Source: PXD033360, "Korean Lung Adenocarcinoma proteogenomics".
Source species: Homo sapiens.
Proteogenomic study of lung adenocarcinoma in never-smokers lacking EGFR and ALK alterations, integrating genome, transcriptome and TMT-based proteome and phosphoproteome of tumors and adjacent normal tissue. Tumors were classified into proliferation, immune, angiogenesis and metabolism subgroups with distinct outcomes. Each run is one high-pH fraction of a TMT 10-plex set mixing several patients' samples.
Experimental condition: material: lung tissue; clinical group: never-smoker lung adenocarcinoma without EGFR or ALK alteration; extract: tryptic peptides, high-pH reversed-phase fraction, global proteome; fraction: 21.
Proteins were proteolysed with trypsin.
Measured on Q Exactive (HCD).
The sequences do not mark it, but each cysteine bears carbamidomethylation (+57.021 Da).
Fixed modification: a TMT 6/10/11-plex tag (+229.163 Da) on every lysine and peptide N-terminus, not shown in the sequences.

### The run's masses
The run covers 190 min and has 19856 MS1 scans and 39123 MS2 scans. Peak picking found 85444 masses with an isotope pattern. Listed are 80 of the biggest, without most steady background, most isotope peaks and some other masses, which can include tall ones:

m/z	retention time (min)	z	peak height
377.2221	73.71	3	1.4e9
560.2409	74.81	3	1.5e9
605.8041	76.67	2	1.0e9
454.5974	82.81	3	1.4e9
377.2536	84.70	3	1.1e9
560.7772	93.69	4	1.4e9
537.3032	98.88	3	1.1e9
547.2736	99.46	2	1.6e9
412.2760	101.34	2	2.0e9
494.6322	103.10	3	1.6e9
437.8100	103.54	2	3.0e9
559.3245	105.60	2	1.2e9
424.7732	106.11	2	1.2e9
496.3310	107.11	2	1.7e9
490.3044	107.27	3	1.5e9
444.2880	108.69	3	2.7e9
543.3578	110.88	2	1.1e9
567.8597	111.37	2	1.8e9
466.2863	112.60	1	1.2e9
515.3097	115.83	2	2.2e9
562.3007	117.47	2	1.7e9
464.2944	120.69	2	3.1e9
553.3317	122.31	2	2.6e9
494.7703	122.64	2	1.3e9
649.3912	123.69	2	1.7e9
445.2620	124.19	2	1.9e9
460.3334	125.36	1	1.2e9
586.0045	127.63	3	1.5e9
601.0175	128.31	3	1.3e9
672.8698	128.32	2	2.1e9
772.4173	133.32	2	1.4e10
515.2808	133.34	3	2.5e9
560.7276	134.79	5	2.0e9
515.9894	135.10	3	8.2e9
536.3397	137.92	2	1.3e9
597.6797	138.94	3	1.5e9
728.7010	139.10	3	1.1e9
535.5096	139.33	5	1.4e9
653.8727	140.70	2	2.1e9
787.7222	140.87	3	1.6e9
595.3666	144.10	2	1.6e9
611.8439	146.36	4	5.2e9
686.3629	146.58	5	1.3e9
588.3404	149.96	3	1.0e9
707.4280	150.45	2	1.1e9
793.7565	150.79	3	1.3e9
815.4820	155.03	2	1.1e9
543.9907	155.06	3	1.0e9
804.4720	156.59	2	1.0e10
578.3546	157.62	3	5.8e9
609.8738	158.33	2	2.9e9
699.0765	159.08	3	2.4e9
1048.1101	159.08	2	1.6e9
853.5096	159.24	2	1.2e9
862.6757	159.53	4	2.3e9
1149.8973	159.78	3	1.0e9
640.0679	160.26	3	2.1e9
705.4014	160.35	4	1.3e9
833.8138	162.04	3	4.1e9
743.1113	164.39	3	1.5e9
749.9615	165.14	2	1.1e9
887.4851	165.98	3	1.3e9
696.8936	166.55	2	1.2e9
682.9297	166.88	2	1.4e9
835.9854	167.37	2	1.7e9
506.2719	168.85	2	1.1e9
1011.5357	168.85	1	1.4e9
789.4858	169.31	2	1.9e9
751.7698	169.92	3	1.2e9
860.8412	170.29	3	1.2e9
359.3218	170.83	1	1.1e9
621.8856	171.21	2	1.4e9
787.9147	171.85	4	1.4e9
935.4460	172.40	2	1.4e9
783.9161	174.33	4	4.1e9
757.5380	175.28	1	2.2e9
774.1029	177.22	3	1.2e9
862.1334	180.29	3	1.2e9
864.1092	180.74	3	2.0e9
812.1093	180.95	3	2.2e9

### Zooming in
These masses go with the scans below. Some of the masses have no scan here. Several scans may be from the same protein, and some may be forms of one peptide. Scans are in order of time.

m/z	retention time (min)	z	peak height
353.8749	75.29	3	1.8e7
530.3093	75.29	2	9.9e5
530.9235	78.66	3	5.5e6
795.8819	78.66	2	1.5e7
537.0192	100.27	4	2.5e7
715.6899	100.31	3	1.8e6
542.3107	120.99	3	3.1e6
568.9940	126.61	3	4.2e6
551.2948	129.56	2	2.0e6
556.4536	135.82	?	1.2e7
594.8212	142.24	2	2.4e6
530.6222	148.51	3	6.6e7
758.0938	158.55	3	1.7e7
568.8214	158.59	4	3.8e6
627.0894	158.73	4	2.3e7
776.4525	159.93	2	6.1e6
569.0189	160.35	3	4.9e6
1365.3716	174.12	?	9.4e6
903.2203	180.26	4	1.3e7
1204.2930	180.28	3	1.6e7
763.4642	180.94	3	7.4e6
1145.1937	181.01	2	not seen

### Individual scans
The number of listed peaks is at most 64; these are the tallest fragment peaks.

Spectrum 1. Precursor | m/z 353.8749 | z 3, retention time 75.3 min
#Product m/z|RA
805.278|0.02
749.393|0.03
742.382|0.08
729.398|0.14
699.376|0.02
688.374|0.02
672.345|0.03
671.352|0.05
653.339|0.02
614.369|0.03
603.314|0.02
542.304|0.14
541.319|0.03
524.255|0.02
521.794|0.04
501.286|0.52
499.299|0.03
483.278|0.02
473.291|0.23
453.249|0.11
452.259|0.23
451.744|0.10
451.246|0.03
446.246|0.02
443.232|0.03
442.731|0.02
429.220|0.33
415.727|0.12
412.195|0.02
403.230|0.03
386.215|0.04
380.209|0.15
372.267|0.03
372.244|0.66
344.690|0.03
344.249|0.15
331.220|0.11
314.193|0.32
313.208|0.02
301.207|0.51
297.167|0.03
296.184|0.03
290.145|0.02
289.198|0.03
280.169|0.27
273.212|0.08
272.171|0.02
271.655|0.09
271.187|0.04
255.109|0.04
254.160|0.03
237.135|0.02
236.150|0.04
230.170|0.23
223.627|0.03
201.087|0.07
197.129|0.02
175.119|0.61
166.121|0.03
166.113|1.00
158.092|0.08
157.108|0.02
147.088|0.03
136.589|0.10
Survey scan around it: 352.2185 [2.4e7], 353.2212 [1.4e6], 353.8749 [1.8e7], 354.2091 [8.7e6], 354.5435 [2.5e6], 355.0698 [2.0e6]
Explained peaks:
  175.119 y1
  331.220 y2
  166.113 y2^2
  446.246 y3
  223.627 y3^2
  280.169 y4^2
  688.374 y5
  344.690 y5^2
  380.209 y6^2
  301.207 b1
  372.244 b2
  501.286 b3
  614.369 b4
  729.398 b5
  157.108 y1-H2O
  158.092 y1-NH3
  313.208 y2-H2O
  314.193 y2-NH3
  429.220 y3-NH3
  541.319 y4-H2O
  542.304 y4-NH3
  271.655 y4-NH3^2
  671.352 y5-NH3
  742.382 y6-NH3
  483.278 b3-H2O
  273.212 a1
  344.249 a2
  473.291 a3
  201.087 int AE
  230.170 cleaved tag
Sequence: AAELDRR - high, 99%

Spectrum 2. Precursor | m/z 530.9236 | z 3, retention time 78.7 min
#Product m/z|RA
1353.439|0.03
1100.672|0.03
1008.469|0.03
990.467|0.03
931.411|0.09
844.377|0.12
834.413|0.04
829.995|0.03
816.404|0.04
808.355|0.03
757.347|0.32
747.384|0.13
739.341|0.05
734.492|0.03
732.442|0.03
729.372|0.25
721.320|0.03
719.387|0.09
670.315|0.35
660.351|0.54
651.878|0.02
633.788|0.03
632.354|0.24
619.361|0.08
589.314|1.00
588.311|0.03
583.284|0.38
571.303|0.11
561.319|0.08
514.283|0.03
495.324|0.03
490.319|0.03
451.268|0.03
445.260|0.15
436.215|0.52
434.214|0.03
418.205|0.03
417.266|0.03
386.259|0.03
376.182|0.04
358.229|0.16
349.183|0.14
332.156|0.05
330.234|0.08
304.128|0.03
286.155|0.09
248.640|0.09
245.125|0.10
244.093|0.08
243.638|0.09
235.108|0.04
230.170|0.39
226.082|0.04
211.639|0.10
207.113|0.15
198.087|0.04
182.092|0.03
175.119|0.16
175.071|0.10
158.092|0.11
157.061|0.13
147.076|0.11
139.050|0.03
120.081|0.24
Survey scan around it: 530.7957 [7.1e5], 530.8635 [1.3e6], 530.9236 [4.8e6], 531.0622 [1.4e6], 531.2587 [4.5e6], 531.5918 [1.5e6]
Explained peaks:
  175.119 y1
  349.183 y3
  436.215 y4
  583.284 y5
  670.315 y6
  757.347 y7
  844.377 y8
  931.411 y9
  358.229 b1
  445.260 b2
  589.314 b4
  660.351 b5
  747.384 b6
  834.413 b7
  158.092 y1-NH3
  245.125 y2-NH3
  332.156 y3-NH3
  418.205 y4-H2O
  739.341 y7-H2O
  514.283 b3-H2O
  571.303 b4-H2O
  729.372 b6-H2O
  816.404 b7-H2O
  990.467 b9-H2O
  330.234 a1
  417.266 a2
  561.319 a4
  632.354 a5
  719.387 a6
  147.076 int SS-CO
  157.061 int SS-H2O
  175.071 int SS
  207.113 int SF-CO
  235.108 int SF
  120.081 imm F
  230.170 cleaved tag
Sequence: QSSGASSSSFSSSR - high, 99%

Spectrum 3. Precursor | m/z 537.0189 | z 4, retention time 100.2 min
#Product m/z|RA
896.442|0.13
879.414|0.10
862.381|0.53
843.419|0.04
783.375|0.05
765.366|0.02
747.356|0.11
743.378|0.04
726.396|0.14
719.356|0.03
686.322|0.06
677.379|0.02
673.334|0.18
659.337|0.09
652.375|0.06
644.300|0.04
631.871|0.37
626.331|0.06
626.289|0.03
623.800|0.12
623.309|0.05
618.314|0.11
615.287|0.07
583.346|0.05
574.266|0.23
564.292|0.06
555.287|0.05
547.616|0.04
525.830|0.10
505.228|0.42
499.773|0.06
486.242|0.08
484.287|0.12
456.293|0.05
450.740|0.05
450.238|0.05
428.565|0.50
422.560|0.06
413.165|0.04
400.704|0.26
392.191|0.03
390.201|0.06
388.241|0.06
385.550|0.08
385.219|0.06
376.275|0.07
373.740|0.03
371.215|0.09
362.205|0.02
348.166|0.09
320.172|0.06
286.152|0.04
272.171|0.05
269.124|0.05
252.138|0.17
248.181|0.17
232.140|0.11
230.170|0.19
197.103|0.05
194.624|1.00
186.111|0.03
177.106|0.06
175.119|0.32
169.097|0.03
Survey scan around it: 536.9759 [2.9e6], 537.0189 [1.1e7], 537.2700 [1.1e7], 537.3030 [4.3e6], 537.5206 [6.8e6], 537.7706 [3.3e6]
Explained peaks:
  175.119 y1
  388.241 y3
  194.624 y3^2
  252.138 y4^2
  400.704 y7^2
  450.238 y8^2
  499.773 y9^2
  385.550 y10^3
  428.565 y11^3
  547.616 y14^3
  390.201 b1
  505.228 b2
  618.314 b3
  747.356 b4
  862.381 b5
  574.266 b7^2
  623.800 b8^2
  673.334 b9^2
  879.414 b13^2
  371.215 y3-NH3
  186.111 y3-NH3^2
  486.242 y4-NH3
  615.287 y5-NH3
  686.322 y6-NH3
  783.375 y7-NH3
  392.191 y7-NH3^2
  362.205 a1
  719.356 a4
  169.097 int PA
  286.152 int ER
  385.219 int ERV
  413.165 int PAED
  484.287 int ERVV
  626.289 int PAEDGR
  230.170 cleaved tag
  450.740 y8^2+i
Sequence: CDLEDERVVPAEDGRR - high, 99%

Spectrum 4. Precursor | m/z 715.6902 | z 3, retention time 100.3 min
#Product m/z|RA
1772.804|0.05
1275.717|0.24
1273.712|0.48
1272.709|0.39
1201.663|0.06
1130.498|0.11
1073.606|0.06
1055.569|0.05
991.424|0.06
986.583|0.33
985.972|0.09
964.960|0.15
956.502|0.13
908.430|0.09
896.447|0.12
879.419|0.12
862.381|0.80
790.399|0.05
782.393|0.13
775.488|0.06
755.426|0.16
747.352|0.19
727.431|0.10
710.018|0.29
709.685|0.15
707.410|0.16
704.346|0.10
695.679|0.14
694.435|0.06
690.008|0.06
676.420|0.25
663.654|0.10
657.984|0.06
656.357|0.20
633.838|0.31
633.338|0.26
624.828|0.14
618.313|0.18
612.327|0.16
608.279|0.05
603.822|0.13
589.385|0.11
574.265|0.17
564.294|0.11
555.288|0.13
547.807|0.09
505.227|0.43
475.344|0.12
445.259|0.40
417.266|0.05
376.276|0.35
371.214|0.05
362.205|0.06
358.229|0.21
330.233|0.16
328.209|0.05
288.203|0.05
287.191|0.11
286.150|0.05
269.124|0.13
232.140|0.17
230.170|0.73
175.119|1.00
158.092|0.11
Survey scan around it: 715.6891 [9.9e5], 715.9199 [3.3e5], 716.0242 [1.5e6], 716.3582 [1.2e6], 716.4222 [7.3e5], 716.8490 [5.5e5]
Same neutral mass as scan 3, in a different charge state and at about the same time. The peaks in common include that scan's b2, b3, b4, b5, b7^2, b13^2 and y1.
Explained peaks:
  175.119 y1
  505.227 b2
  618.313 b3
  747.352 b4
  862.381 b5
  991.424 b6
  574.265 b7^2
  879.419 b13^2
  985.972 b15^2
  158.092 y1-NH3
  371.214 y3-NH3
  782.393 y7-H2O
  633.338 y11-H2O^2
  1130.498 b7-NH3
  362.205 a1
  709.685 prec-H2O^3
  710.018 prec-NH3^3
  230.170 cleaved tag
  633.838 y11-H2O^2+i
Sequence: CDLEDERVVPAEDGRR - high, 99%
Another precursor seems to contribute: GASPNVSNVK, charge 2, m/z 715.92; its peaks: b2 358.229, y1 376.276, b3 445.259, y2 475.344, y3 589.385, b5 656.357, y4 676.420, b6 755.426, y5 775.488, b8 956.502, y7 986.583, b9 1055.569

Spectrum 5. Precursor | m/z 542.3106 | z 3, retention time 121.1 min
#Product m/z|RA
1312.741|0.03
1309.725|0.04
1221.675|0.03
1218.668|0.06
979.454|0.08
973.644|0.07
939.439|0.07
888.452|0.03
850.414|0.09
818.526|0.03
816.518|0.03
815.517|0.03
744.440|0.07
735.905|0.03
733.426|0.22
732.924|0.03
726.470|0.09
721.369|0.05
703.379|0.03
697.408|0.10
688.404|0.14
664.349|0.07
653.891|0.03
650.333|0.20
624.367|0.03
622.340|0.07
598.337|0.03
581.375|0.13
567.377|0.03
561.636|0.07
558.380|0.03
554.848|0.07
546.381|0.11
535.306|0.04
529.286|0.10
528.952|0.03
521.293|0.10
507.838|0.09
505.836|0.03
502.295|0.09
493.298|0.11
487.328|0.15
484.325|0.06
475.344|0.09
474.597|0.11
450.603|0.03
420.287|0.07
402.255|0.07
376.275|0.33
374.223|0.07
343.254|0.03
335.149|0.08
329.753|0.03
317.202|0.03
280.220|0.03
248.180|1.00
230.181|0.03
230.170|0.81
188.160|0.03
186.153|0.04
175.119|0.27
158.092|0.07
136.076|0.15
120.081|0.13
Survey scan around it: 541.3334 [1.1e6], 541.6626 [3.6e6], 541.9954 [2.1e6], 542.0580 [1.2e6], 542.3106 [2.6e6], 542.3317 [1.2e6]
Explained peaks:
  376.275 y1
  475.344 y2
  546.381 y3
  535.306 b3
  664.349 b4
  721.369 b5
  850.414 b6
  979.454 b7
  136.076 imm Y
  230.170 cleaved tag
Sequence: AAYEGEEVAVK at M+1 - fairly high, 90%

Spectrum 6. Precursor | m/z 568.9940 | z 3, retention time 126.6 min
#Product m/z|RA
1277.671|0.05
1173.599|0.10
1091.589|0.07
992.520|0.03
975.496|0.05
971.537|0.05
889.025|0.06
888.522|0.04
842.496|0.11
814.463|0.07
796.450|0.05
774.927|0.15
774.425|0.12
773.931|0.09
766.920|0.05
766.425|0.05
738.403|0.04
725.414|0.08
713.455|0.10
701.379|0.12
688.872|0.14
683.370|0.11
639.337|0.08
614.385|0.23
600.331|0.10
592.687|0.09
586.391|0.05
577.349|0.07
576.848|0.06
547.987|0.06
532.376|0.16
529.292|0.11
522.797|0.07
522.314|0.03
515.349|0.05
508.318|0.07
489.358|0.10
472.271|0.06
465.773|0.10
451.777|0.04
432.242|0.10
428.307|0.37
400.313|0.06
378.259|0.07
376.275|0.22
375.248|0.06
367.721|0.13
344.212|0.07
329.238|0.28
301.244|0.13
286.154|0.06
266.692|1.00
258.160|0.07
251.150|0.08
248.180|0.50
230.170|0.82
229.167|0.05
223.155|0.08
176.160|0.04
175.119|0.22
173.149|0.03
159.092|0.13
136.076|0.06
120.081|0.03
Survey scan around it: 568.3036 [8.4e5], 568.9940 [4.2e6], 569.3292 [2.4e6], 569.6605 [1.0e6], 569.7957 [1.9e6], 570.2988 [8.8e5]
Explained peaks:
  175.119 y1
  532.376 y2
  266.692 y2^2
  367.721 y4^2
  432.242 y5^2
  992.520 y6
  1091.589 y7
  1277.671 y8
  639.337 y8^2
  688.872 y9^2
  329.238 b1
  428.307 b2
  614.385 b3
  713.455 b4
  842.496 b5
  971.537 b6
  1173.599 b8
  515.349 y2-NH3
  975.496 y6-NH3
  301.244 a1
  400.313 a2
  586.391 a3
  258.160 int VW-CO
  286.154 int VW
  159.092 imm W
  230.170 cleaved tag
Sequence: VVWVEESDKR - high, 99%

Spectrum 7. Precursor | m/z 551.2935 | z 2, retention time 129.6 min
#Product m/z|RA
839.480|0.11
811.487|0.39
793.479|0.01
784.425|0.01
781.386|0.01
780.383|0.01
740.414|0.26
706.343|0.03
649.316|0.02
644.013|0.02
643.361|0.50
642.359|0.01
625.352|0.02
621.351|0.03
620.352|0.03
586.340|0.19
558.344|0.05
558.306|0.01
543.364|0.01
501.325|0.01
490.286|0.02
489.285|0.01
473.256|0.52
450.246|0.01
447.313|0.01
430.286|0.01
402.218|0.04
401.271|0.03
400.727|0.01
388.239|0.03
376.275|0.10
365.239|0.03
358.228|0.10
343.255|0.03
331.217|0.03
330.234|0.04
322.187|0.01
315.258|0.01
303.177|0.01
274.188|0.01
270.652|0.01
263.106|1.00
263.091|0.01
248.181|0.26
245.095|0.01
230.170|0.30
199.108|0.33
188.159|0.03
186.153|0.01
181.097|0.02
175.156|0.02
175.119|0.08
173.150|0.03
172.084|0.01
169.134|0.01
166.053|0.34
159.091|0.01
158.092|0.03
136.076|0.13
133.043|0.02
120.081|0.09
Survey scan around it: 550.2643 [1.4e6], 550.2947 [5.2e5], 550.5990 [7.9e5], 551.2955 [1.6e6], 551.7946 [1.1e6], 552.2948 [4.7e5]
Explained peaks:
  166.053 y1
  263.106 y2
  358.228 b1
  473.256 b2
  586.340 b3
  643.361 b4
  740.414 b5
  839.480 b6
  199.108 y2-CH4SO
  245.095 y2-H2O
  625.352 b4-H2O
  330.234 a1
  558.344 a3
  811.487 a6
  230.170 cleaved tag
Sequence: QDLGPVPM[Oxidation] - high, 99%
Another precursor seems to contribute: TGTCGYCGLQFR, charge 3, m/z 550.26; its peaks: y1 175.119, y2 322.187, b2 388.239, y3 450.246, b3 489.285, y5 620.352, b4 649.316, b5 706.343, y6 780.383

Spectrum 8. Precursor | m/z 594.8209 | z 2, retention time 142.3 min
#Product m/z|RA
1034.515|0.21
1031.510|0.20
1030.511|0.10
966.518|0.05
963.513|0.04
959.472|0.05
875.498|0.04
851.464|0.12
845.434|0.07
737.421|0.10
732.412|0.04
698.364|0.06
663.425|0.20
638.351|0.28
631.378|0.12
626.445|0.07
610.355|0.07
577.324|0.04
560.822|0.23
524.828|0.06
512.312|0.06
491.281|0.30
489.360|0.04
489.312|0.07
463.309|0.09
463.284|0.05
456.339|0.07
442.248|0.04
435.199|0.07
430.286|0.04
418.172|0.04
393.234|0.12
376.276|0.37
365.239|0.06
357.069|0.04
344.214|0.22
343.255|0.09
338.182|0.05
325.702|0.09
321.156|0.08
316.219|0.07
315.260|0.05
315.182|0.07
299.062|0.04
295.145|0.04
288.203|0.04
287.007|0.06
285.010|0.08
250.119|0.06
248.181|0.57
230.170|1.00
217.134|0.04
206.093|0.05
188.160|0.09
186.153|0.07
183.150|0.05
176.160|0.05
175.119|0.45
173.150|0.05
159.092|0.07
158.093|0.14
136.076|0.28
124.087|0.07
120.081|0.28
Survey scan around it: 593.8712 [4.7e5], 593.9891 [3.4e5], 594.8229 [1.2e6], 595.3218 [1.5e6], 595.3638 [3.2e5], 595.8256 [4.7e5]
Explained peaks:
  175.119 y1
  338.182 y2
  698.364 y5
  845.434 y6
  344.214 b1
  491.281 b2
  638.351 b3
  737.421 b4
  851.464 b5
  158.093 y1-NH3
  321.156 y2-NH3
  435.199 y3-NH3
  316.219 a1
  463.284 a2
  610.355 a3
  120.081 imm F
  136.076 imm Y
  230.170 cleaved tag
Sequence: NFFVNYR - high, 99%

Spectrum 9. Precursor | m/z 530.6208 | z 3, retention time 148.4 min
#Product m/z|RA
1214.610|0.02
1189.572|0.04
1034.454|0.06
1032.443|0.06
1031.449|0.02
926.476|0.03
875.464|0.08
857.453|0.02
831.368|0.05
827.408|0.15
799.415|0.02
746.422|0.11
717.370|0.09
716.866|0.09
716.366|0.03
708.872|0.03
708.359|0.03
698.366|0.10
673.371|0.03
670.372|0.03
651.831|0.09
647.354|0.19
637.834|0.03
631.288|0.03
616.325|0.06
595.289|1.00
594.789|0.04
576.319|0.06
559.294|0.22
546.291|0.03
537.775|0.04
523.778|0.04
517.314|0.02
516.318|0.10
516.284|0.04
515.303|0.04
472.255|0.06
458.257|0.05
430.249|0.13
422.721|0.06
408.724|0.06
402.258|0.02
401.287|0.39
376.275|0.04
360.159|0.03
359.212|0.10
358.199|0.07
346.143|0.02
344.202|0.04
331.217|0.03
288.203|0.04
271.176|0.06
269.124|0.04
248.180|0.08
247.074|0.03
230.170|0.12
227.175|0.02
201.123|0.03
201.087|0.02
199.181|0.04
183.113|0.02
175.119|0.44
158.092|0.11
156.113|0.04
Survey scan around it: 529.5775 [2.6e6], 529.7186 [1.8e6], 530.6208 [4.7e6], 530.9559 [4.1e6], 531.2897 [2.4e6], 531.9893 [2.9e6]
Explained peaks:
  175.119 y1
  288.203 y2
  401.287 y3
  516.318 y4
  647.354 y5
  746.422 y6
  875.464 y7
  516.284 y8^2
  616.325 y10^2
  359.212 b1
  430.249 b2
  559.294 b3
  358.199 b4^2
  422.721 b5^2
  472.255 b6^2
  537.775 b7^2
  1189.572 b8
  595.289 b8^2
  651.831 b9^2
  158.092 y1-NH3
  271.176 y2-NH3
  857.453 y7-H2O
  1214.610 y10-NH3
  698.366 b4-NH3
  827.408 b5-NH3
  926.476 b6-NH3
  331.217 a1
  402.258 a2
  199.181 int LL-CO
  201.087 int AE
  227.175 int LL
  247.074 int MD
  346.143 int VMD
  360.159 int EVM
  230.170 cleaved tag
Sequence: EAEREVMDLLR - high, 99%

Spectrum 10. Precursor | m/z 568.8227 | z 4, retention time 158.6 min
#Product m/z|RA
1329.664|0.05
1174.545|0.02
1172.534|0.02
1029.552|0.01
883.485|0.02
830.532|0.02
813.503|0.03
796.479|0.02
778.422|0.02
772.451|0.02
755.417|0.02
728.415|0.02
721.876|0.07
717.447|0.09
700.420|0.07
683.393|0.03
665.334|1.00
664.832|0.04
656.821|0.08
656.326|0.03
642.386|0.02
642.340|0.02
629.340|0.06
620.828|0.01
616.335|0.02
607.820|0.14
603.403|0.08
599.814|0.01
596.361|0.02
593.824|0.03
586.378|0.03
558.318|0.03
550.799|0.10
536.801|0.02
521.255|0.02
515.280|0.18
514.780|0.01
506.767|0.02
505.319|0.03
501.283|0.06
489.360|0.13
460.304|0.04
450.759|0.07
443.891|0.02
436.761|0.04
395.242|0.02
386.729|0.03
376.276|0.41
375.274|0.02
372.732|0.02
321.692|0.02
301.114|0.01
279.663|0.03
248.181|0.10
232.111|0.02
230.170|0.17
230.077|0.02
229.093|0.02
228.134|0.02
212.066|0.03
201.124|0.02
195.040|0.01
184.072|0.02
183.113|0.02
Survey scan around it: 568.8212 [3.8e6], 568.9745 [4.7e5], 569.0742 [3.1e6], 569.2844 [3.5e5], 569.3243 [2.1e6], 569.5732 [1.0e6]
Explained peaks:
  376.276 y1
  489.360 y2
  603.403 y3
  717.447 y4
  830.532 y5
  558.318 b3
  279.663 b3^2
  772.451 b5
  386.729 b5^2
  450.759 b6^2
  1029.552 b7
  515.280 b7^2
  550.799 b8^2
  607.820 b9^2
  1329.664 b10
  665.334 b10^2
  721.876 b11^2
  778.422 b12^2
  586.378 y3-NH3
  700.420 y4-NH3
  813.503 y5-NH3
  642.340 b4-NH3
  883.485 b6-NH3
  506.767 b7-NH3^2
  656.326 b10-H2O^2
  656.821 b10-NH3^2
  228.134 int LN
  229.093 int NN
  230.077 int ND
  301.114 int AND
  230.170 cleaved tag
Sequence: GRDTLQEANDILNNLK - high, 99%

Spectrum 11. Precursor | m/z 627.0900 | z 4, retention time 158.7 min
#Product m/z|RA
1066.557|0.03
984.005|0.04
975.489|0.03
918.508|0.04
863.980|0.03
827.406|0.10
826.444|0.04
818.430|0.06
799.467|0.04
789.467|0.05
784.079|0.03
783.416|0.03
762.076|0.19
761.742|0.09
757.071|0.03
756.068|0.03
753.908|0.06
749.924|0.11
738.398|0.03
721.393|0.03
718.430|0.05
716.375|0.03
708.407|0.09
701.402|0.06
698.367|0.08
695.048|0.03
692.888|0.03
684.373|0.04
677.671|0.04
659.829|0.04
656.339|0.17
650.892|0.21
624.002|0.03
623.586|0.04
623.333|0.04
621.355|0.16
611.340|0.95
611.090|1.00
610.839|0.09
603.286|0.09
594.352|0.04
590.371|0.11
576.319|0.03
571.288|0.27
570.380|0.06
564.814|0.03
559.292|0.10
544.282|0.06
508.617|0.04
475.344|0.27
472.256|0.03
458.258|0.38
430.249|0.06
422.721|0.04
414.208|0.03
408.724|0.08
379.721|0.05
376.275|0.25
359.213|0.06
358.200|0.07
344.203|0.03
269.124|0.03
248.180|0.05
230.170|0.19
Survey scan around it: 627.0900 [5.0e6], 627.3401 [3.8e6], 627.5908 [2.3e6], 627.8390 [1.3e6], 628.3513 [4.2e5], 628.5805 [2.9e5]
Against scan 9, the neutral mass is about 915.49 Da heavier. Shared peaks include that scan's b1, b2, b3, b4^2, b5^2 and b6^2.
Explained peaks:
  376.275 y1
  475.344 y2
  590.371 y3
  718.430 y4
  789.467 y5
  918.508 y6
  594.352 y8^2
  650.892 y9^2
  708.407 y10^2
  359.213 b1
  430.249 b2
  559.292 b3
  358.200 b4^2
  422.721 b5^2
  472.256 b6^2
  603.286 b8^2
  659.829 b9^2
  716.375 b10^2
  677.671 b15^3
  701.402 y4-NH3
  698.367 b4-NH3
  827.406 b5-NH3
  414.208 b5-NH3^2
  611.090 prec-CH4SO^4
  230.170 cleaved tag
  611.340 prec-CH4SO^4+i
Sequence: EAEREVM[Oxidation]DLLREAQDVK - high, 99%

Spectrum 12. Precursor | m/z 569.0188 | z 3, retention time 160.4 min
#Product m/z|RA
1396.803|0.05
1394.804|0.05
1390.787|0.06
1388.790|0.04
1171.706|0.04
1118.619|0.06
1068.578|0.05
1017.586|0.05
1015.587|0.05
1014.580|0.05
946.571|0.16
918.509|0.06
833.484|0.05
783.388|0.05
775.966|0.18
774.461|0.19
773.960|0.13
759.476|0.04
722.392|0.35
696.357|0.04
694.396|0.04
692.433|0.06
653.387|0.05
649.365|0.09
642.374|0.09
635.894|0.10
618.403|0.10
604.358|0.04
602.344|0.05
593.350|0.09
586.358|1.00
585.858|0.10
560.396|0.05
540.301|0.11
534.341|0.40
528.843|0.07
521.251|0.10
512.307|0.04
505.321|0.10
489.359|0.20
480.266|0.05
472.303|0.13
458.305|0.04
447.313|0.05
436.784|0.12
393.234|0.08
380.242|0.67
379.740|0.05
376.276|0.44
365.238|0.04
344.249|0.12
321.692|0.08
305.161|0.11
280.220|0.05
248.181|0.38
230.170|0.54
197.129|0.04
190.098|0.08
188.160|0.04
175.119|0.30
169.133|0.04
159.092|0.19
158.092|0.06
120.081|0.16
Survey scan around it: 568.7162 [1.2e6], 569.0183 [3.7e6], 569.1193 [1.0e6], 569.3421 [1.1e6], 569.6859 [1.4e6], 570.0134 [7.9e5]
Explained peaks:
  175.119 y1
  534.341 y4
  649.365 y5
  833.484 y7
  946.571 y8
  1118.619 y10
  759.476 b3
  380.242 b3^2
  436.784 b4^2
  472.303 b5^2
  528.843 b6^2
  1171.706 b7
  586.358 b7^2
  635.894 b8^2
  692.433 b9^2
  158.092 y1-NH3
  305.161 y2-NH3
  120.081 imm F
  230.170 cleaved tag
Sequence: KGDLALDVLFR - high, 99%

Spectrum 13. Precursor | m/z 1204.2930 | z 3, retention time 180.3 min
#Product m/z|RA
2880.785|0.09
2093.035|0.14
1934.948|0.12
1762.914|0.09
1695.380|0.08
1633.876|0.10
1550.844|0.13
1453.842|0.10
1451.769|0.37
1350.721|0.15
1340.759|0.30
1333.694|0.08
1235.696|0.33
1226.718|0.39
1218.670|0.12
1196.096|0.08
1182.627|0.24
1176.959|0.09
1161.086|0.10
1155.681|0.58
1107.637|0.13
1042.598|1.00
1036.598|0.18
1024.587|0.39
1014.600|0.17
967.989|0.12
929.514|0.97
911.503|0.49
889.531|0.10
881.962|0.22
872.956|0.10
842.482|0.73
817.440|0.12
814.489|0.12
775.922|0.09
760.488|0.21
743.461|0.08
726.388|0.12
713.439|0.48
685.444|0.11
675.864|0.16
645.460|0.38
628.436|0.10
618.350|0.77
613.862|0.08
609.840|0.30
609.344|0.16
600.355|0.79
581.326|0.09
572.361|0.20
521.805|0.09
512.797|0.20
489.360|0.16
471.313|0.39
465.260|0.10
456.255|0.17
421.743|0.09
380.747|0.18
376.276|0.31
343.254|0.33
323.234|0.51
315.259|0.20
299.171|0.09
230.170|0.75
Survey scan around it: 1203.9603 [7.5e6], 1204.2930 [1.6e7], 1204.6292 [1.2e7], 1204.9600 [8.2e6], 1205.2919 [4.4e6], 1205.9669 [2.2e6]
Explained peaks:
  376.276 y1
  489.360 y2
  645.460 y3
  323.234 y3^2
  760.488 y4
  380.747 y4^2
  889.531 y5
  1036.598 y6
  1107.637 y7
  1235.696 y8
  618.350 y8^2
  1350.721 y9
  675.864 y9^2
  1451.769 y10
  726.388 y10^2
  1550.844 y11
  775.922 y11^2
  343.254 b1
  471.313 b2
  600.355 b3
  713.439 b4
  842.482 b5
  929.514 b6
  1042.598 b7
  1155.681 b8
  1226.718 b9
  1340.759 b10
  1453.842 b11
  628.436 y3-NH3
  743.461 y4-NH3
  1218.670 y8-NH3
  609.344 y8-H2O^2
  609.840 y8-NH3^2
  1333.694 y9-NH3
  1633.876 y12-CH4SO
  1762.914 y13-CH4SO
  2093.035 y17-CH4SO
  911.503 b6-H2O
  1024.587 b7-H2O
  315.259 a1
  572.361 a3
  685.444 a4
  814.489 a5
  1014.600 a7
  1182.627 prec-CH4SO^3
  299.171 int IAN
  230.170 cleaved tag
Sequence: LQELESLIANLGTGDEM[Oxidation]VTDQAFEDRLK at M+1 - high, 99%

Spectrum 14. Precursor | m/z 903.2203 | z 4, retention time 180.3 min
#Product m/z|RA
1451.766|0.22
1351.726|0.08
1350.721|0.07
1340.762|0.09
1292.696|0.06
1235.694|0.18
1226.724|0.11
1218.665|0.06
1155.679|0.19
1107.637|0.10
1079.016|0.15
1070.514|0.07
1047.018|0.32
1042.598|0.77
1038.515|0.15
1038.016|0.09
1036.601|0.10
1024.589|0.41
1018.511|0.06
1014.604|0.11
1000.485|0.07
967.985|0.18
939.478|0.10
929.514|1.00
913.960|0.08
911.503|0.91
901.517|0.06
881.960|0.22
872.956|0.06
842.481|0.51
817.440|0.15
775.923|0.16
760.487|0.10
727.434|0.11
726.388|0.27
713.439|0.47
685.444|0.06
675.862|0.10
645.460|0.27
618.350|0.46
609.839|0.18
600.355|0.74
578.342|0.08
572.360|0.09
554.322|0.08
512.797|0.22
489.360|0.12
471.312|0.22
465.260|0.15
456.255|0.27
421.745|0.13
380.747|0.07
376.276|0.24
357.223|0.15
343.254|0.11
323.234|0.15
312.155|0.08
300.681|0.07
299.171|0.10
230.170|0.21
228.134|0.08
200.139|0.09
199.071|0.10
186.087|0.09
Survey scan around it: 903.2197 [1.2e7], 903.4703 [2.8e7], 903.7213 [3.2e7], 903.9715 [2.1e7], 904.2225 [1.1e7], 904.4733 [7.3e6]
Explained peaks:
  376.276 y1
  489.360 y2
  645.460 y3
  323.234 y3^2
  760.487 y4
  380.747 y4^2
  1036.601 y6
  1107.637 y7
  554.322 y7^2
  1235.694 y8
  618.350 y8^2
  1350.721 y9
  675.862 y9^2
  1451.766 y10
  726.388 y10^2
  775.923 y11^2
  913.960 y13^2
  1079.016 y17^2
  343.254 b1
  471.312 b2
  600.355 b3
  713.439 b4
  842.481 b5
  929.514 b6
  1042.598 b7
  1155.679 b8
  1226.724 b9
  1340.762 b10
  1218.665 y8-NH3
  609.839 y8-NH3^2
  881.960 y13-CH4SO^2
  1047.018 y17-CH4SO^2
  1070.514 y17-NH3^2
  911.503 b6-H2O
  1024.589 b7-H2O
  572.360 a3
  685.444 a4
  901.517 a6
  1014.604 a7
  186.087 int AN
  200.139 int NL-CO
  228.134 int NL
  299.171 int IAN
  230.170 cleaved tag
  1351.726 y9+i
Sequence: LQELESLIANLGTGDEM[Oxidation]VTDQAFEDRLK - high, 99%

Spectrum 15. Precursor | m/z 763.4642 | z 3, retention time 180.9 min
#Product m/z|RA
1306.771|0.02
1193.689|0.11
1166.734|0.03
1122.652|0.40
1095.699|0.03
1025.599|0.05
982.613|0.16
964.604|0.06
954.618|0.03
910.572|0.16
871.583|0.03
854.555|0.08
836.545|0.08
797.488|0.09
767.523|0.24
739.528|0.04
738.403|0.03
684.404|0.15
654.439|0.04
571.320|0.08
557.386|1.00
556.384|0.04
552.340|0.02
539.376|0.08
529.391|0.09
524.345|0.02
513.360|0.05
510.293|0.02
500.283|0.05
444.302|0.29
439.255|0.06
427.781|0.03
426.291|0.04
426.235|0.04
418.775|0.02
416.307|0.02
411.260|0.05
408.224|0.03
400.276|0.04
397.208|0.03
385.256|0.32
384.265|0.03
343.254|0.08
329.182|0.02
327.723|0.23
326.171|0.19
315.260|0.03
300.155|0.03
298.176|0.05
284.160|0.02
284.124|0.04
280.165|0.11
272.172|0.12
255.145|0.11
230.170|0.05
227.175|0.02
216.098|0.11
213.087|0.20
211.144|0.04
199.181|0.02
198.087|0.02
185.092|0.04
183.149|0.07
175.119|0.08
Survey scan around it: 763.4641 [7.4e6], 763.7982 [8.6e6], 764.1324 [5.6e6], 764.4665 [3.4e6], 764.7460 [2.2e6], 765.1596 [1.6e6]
Explained peaks:
  175.119 y1
  272.172 y2
  385.256 y3
  500.283 y4
  571.320 y5
  684.404 y6
  797.488 y7
  910.572 y8
  1025.599 y9
  1122.652 y10
  1193.689 y11
  1306.771 y12
  343.254 b1
  444.302 b2
  557.386 b3
  654.439 b4
  767.523 b5
  854.555 b6
  982.613 b7
  1095.699 b8
  1166.734 b9
  255.145 y2-NH3
  426.291 b2-H2O
  539.376 b3-H2O
  836.545 b6-H2O
  964.604 b7-H2O
  315.260 a1
  416.307 a2
  529.391 a3
  739.528 a5
  954.618 a7
  183.149 int IP-CO
  185.092 int PD-CO
  198.087 int SQ-H2O
  199.181 int LI-CO
  211.144 int IP
  213.087 int PD
  216.098 int SQ
  227.175 int LI
  280.165 int PIS-H2O
  284.124 int APD
  298.176 int PIS
  300.155 int LAD
  326.171 int PDL
  329.182 int ISQ
  397.208 int IAPD
  411.260 int IPIS
  426.235 int PISQ
  439.255 int PDLI
  552.340 int PDLIL
  230.170 cleaved tag
Sequence: LTIPISQIAPDLILADLPR - high, 99%

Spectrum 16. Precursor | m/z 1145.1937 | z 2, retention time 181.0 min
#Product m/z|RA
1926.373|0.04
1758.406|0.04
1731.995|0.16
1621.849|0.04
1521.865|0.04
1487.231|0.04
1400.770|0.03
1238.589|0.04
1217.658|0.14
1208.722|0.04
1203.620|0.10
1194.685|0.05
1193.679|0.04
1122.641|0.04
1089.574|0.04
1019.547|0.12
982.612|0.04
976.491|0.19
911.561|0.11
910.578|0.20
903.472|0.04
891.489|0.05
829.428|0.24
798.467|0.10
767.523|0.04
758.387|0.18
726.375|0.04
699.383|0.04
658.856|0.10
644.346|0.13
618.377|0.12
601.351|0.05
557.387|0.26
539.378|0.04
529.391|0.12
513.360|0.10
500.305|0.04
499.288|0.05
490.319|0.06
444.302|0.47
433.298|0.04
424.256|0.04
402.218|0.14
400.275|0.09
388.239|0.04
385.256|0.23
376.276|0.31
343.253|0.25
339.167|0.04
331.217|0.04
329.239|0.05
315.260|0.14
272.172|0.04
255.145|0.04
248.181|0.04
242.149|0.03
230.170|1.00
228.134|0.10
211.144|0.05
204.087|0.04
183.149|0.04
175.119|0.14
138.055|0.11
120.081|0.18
Explained peaks:
  175.119 y1
  272.172 y2
  385.256 y3
  910.578 y8
  1122.641 y10
  1193.679 y11
  1521.865 y14
  1731.995 y16
  343.253 b1
  444.302 b2
  557.387 b3
  767.523 b5
  982.612 b7
  255.145 y2-NH3
  539.378 b3-H2O
  315.260 a1
  529.391 a3
  230.170 cleaved tag
  1194.685 y11+i
Sequence: LTIPISQIAPDLILADLPR at M+1 - high, 99%

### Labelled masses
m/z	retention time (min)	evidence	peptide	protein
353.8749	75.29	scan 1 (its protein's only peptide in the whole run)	AAELDRR	SCAMP1 (rests on one peptide)
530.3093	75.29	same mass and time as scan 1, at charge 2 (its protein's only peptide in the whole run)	AAELDRR	SCAMP1 (rests on one peptide)
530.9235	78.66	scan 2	QSSGASSSSFSSSR	DDX3X
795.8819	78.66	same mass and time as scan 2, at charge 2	QSSGASSSSFSSSR	DDX3X
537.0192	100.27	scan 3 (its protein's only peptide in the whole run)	CDLEDERVVPAEDGRR	RAB3D (rests on one peptide)
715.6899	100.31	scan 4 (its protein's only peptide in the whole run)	CDLEDERVVPAEDGRR	RAB3D (rests on one peptide)
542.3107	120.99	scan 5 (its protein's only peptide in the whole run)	AAYEGEEVAVK at M+1	LRRK2 (rests on one peptide)
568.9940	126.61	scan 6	VVWVEESDKR	DDX3X
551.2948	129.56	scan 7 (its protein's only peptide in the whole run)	QDLGPVPM[Oxidation]	CD74 (rests on one peptide)
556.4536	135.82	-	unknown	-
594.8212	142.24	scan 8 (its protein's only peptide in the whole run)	NFFVNYR	RCOR1 (or a close relative) (rests on one peptide)
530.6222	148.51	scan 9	EAEREVMDLLR	LAMC1
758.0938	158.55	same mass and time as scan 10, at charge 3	GRDTLQEANDILNNLK	LAMC1
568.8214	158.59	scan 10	GRDTLQEANDILNNLK	LAMC1
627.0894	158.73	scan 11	EAEREVM[Oxidation]DLLREAQDVK	LAMC1
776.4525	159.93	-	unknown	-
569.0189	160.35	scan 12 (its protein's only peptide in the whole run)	KGDLALDVLFR	CARD8 (rests on one peptide)
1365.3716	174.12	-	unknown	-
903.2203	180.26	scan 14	LQELESLIANLGTGDEM[Oxidation]VTDQAFEDRLK	LAMC1
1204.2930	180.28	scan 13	LQELESLIANLGTGDEM[Oxidation]VTDQAFEDRLK at M+1	LAMC1
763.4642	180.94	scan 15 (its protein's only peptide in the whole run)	LTIPISQIAPDLILADLPR	LRRK2 (rests on one peptide)
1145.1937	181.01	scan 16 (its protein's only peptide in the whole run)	LTIPISQIAPDLILADLPR at M+1	LRRK2 (rests on one peptide)

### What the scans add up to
- Scans 2 and 6: 2 peptides of ATP-dependent RNA helicase DDX3X (DDX3X, O00571). These scans cover residues 419-428 and 604-617 of its 662 residues.
- Scans 5, 15 and 16: 2 peptides of Leucine-rich repeat serine/threonine-protein kinase 2 (LRRK2, Q5S007). These scans cover residues 1848-1866 and 1896-1906 of its 2527 residues.
- Scans 9, 10, 11, 13 and 14: 4 peptides of Laminin subunit gamma-1 (LAMC1, P11047). These scans cover residues 1049-1093 and 1356-1371 of its 1609 residues.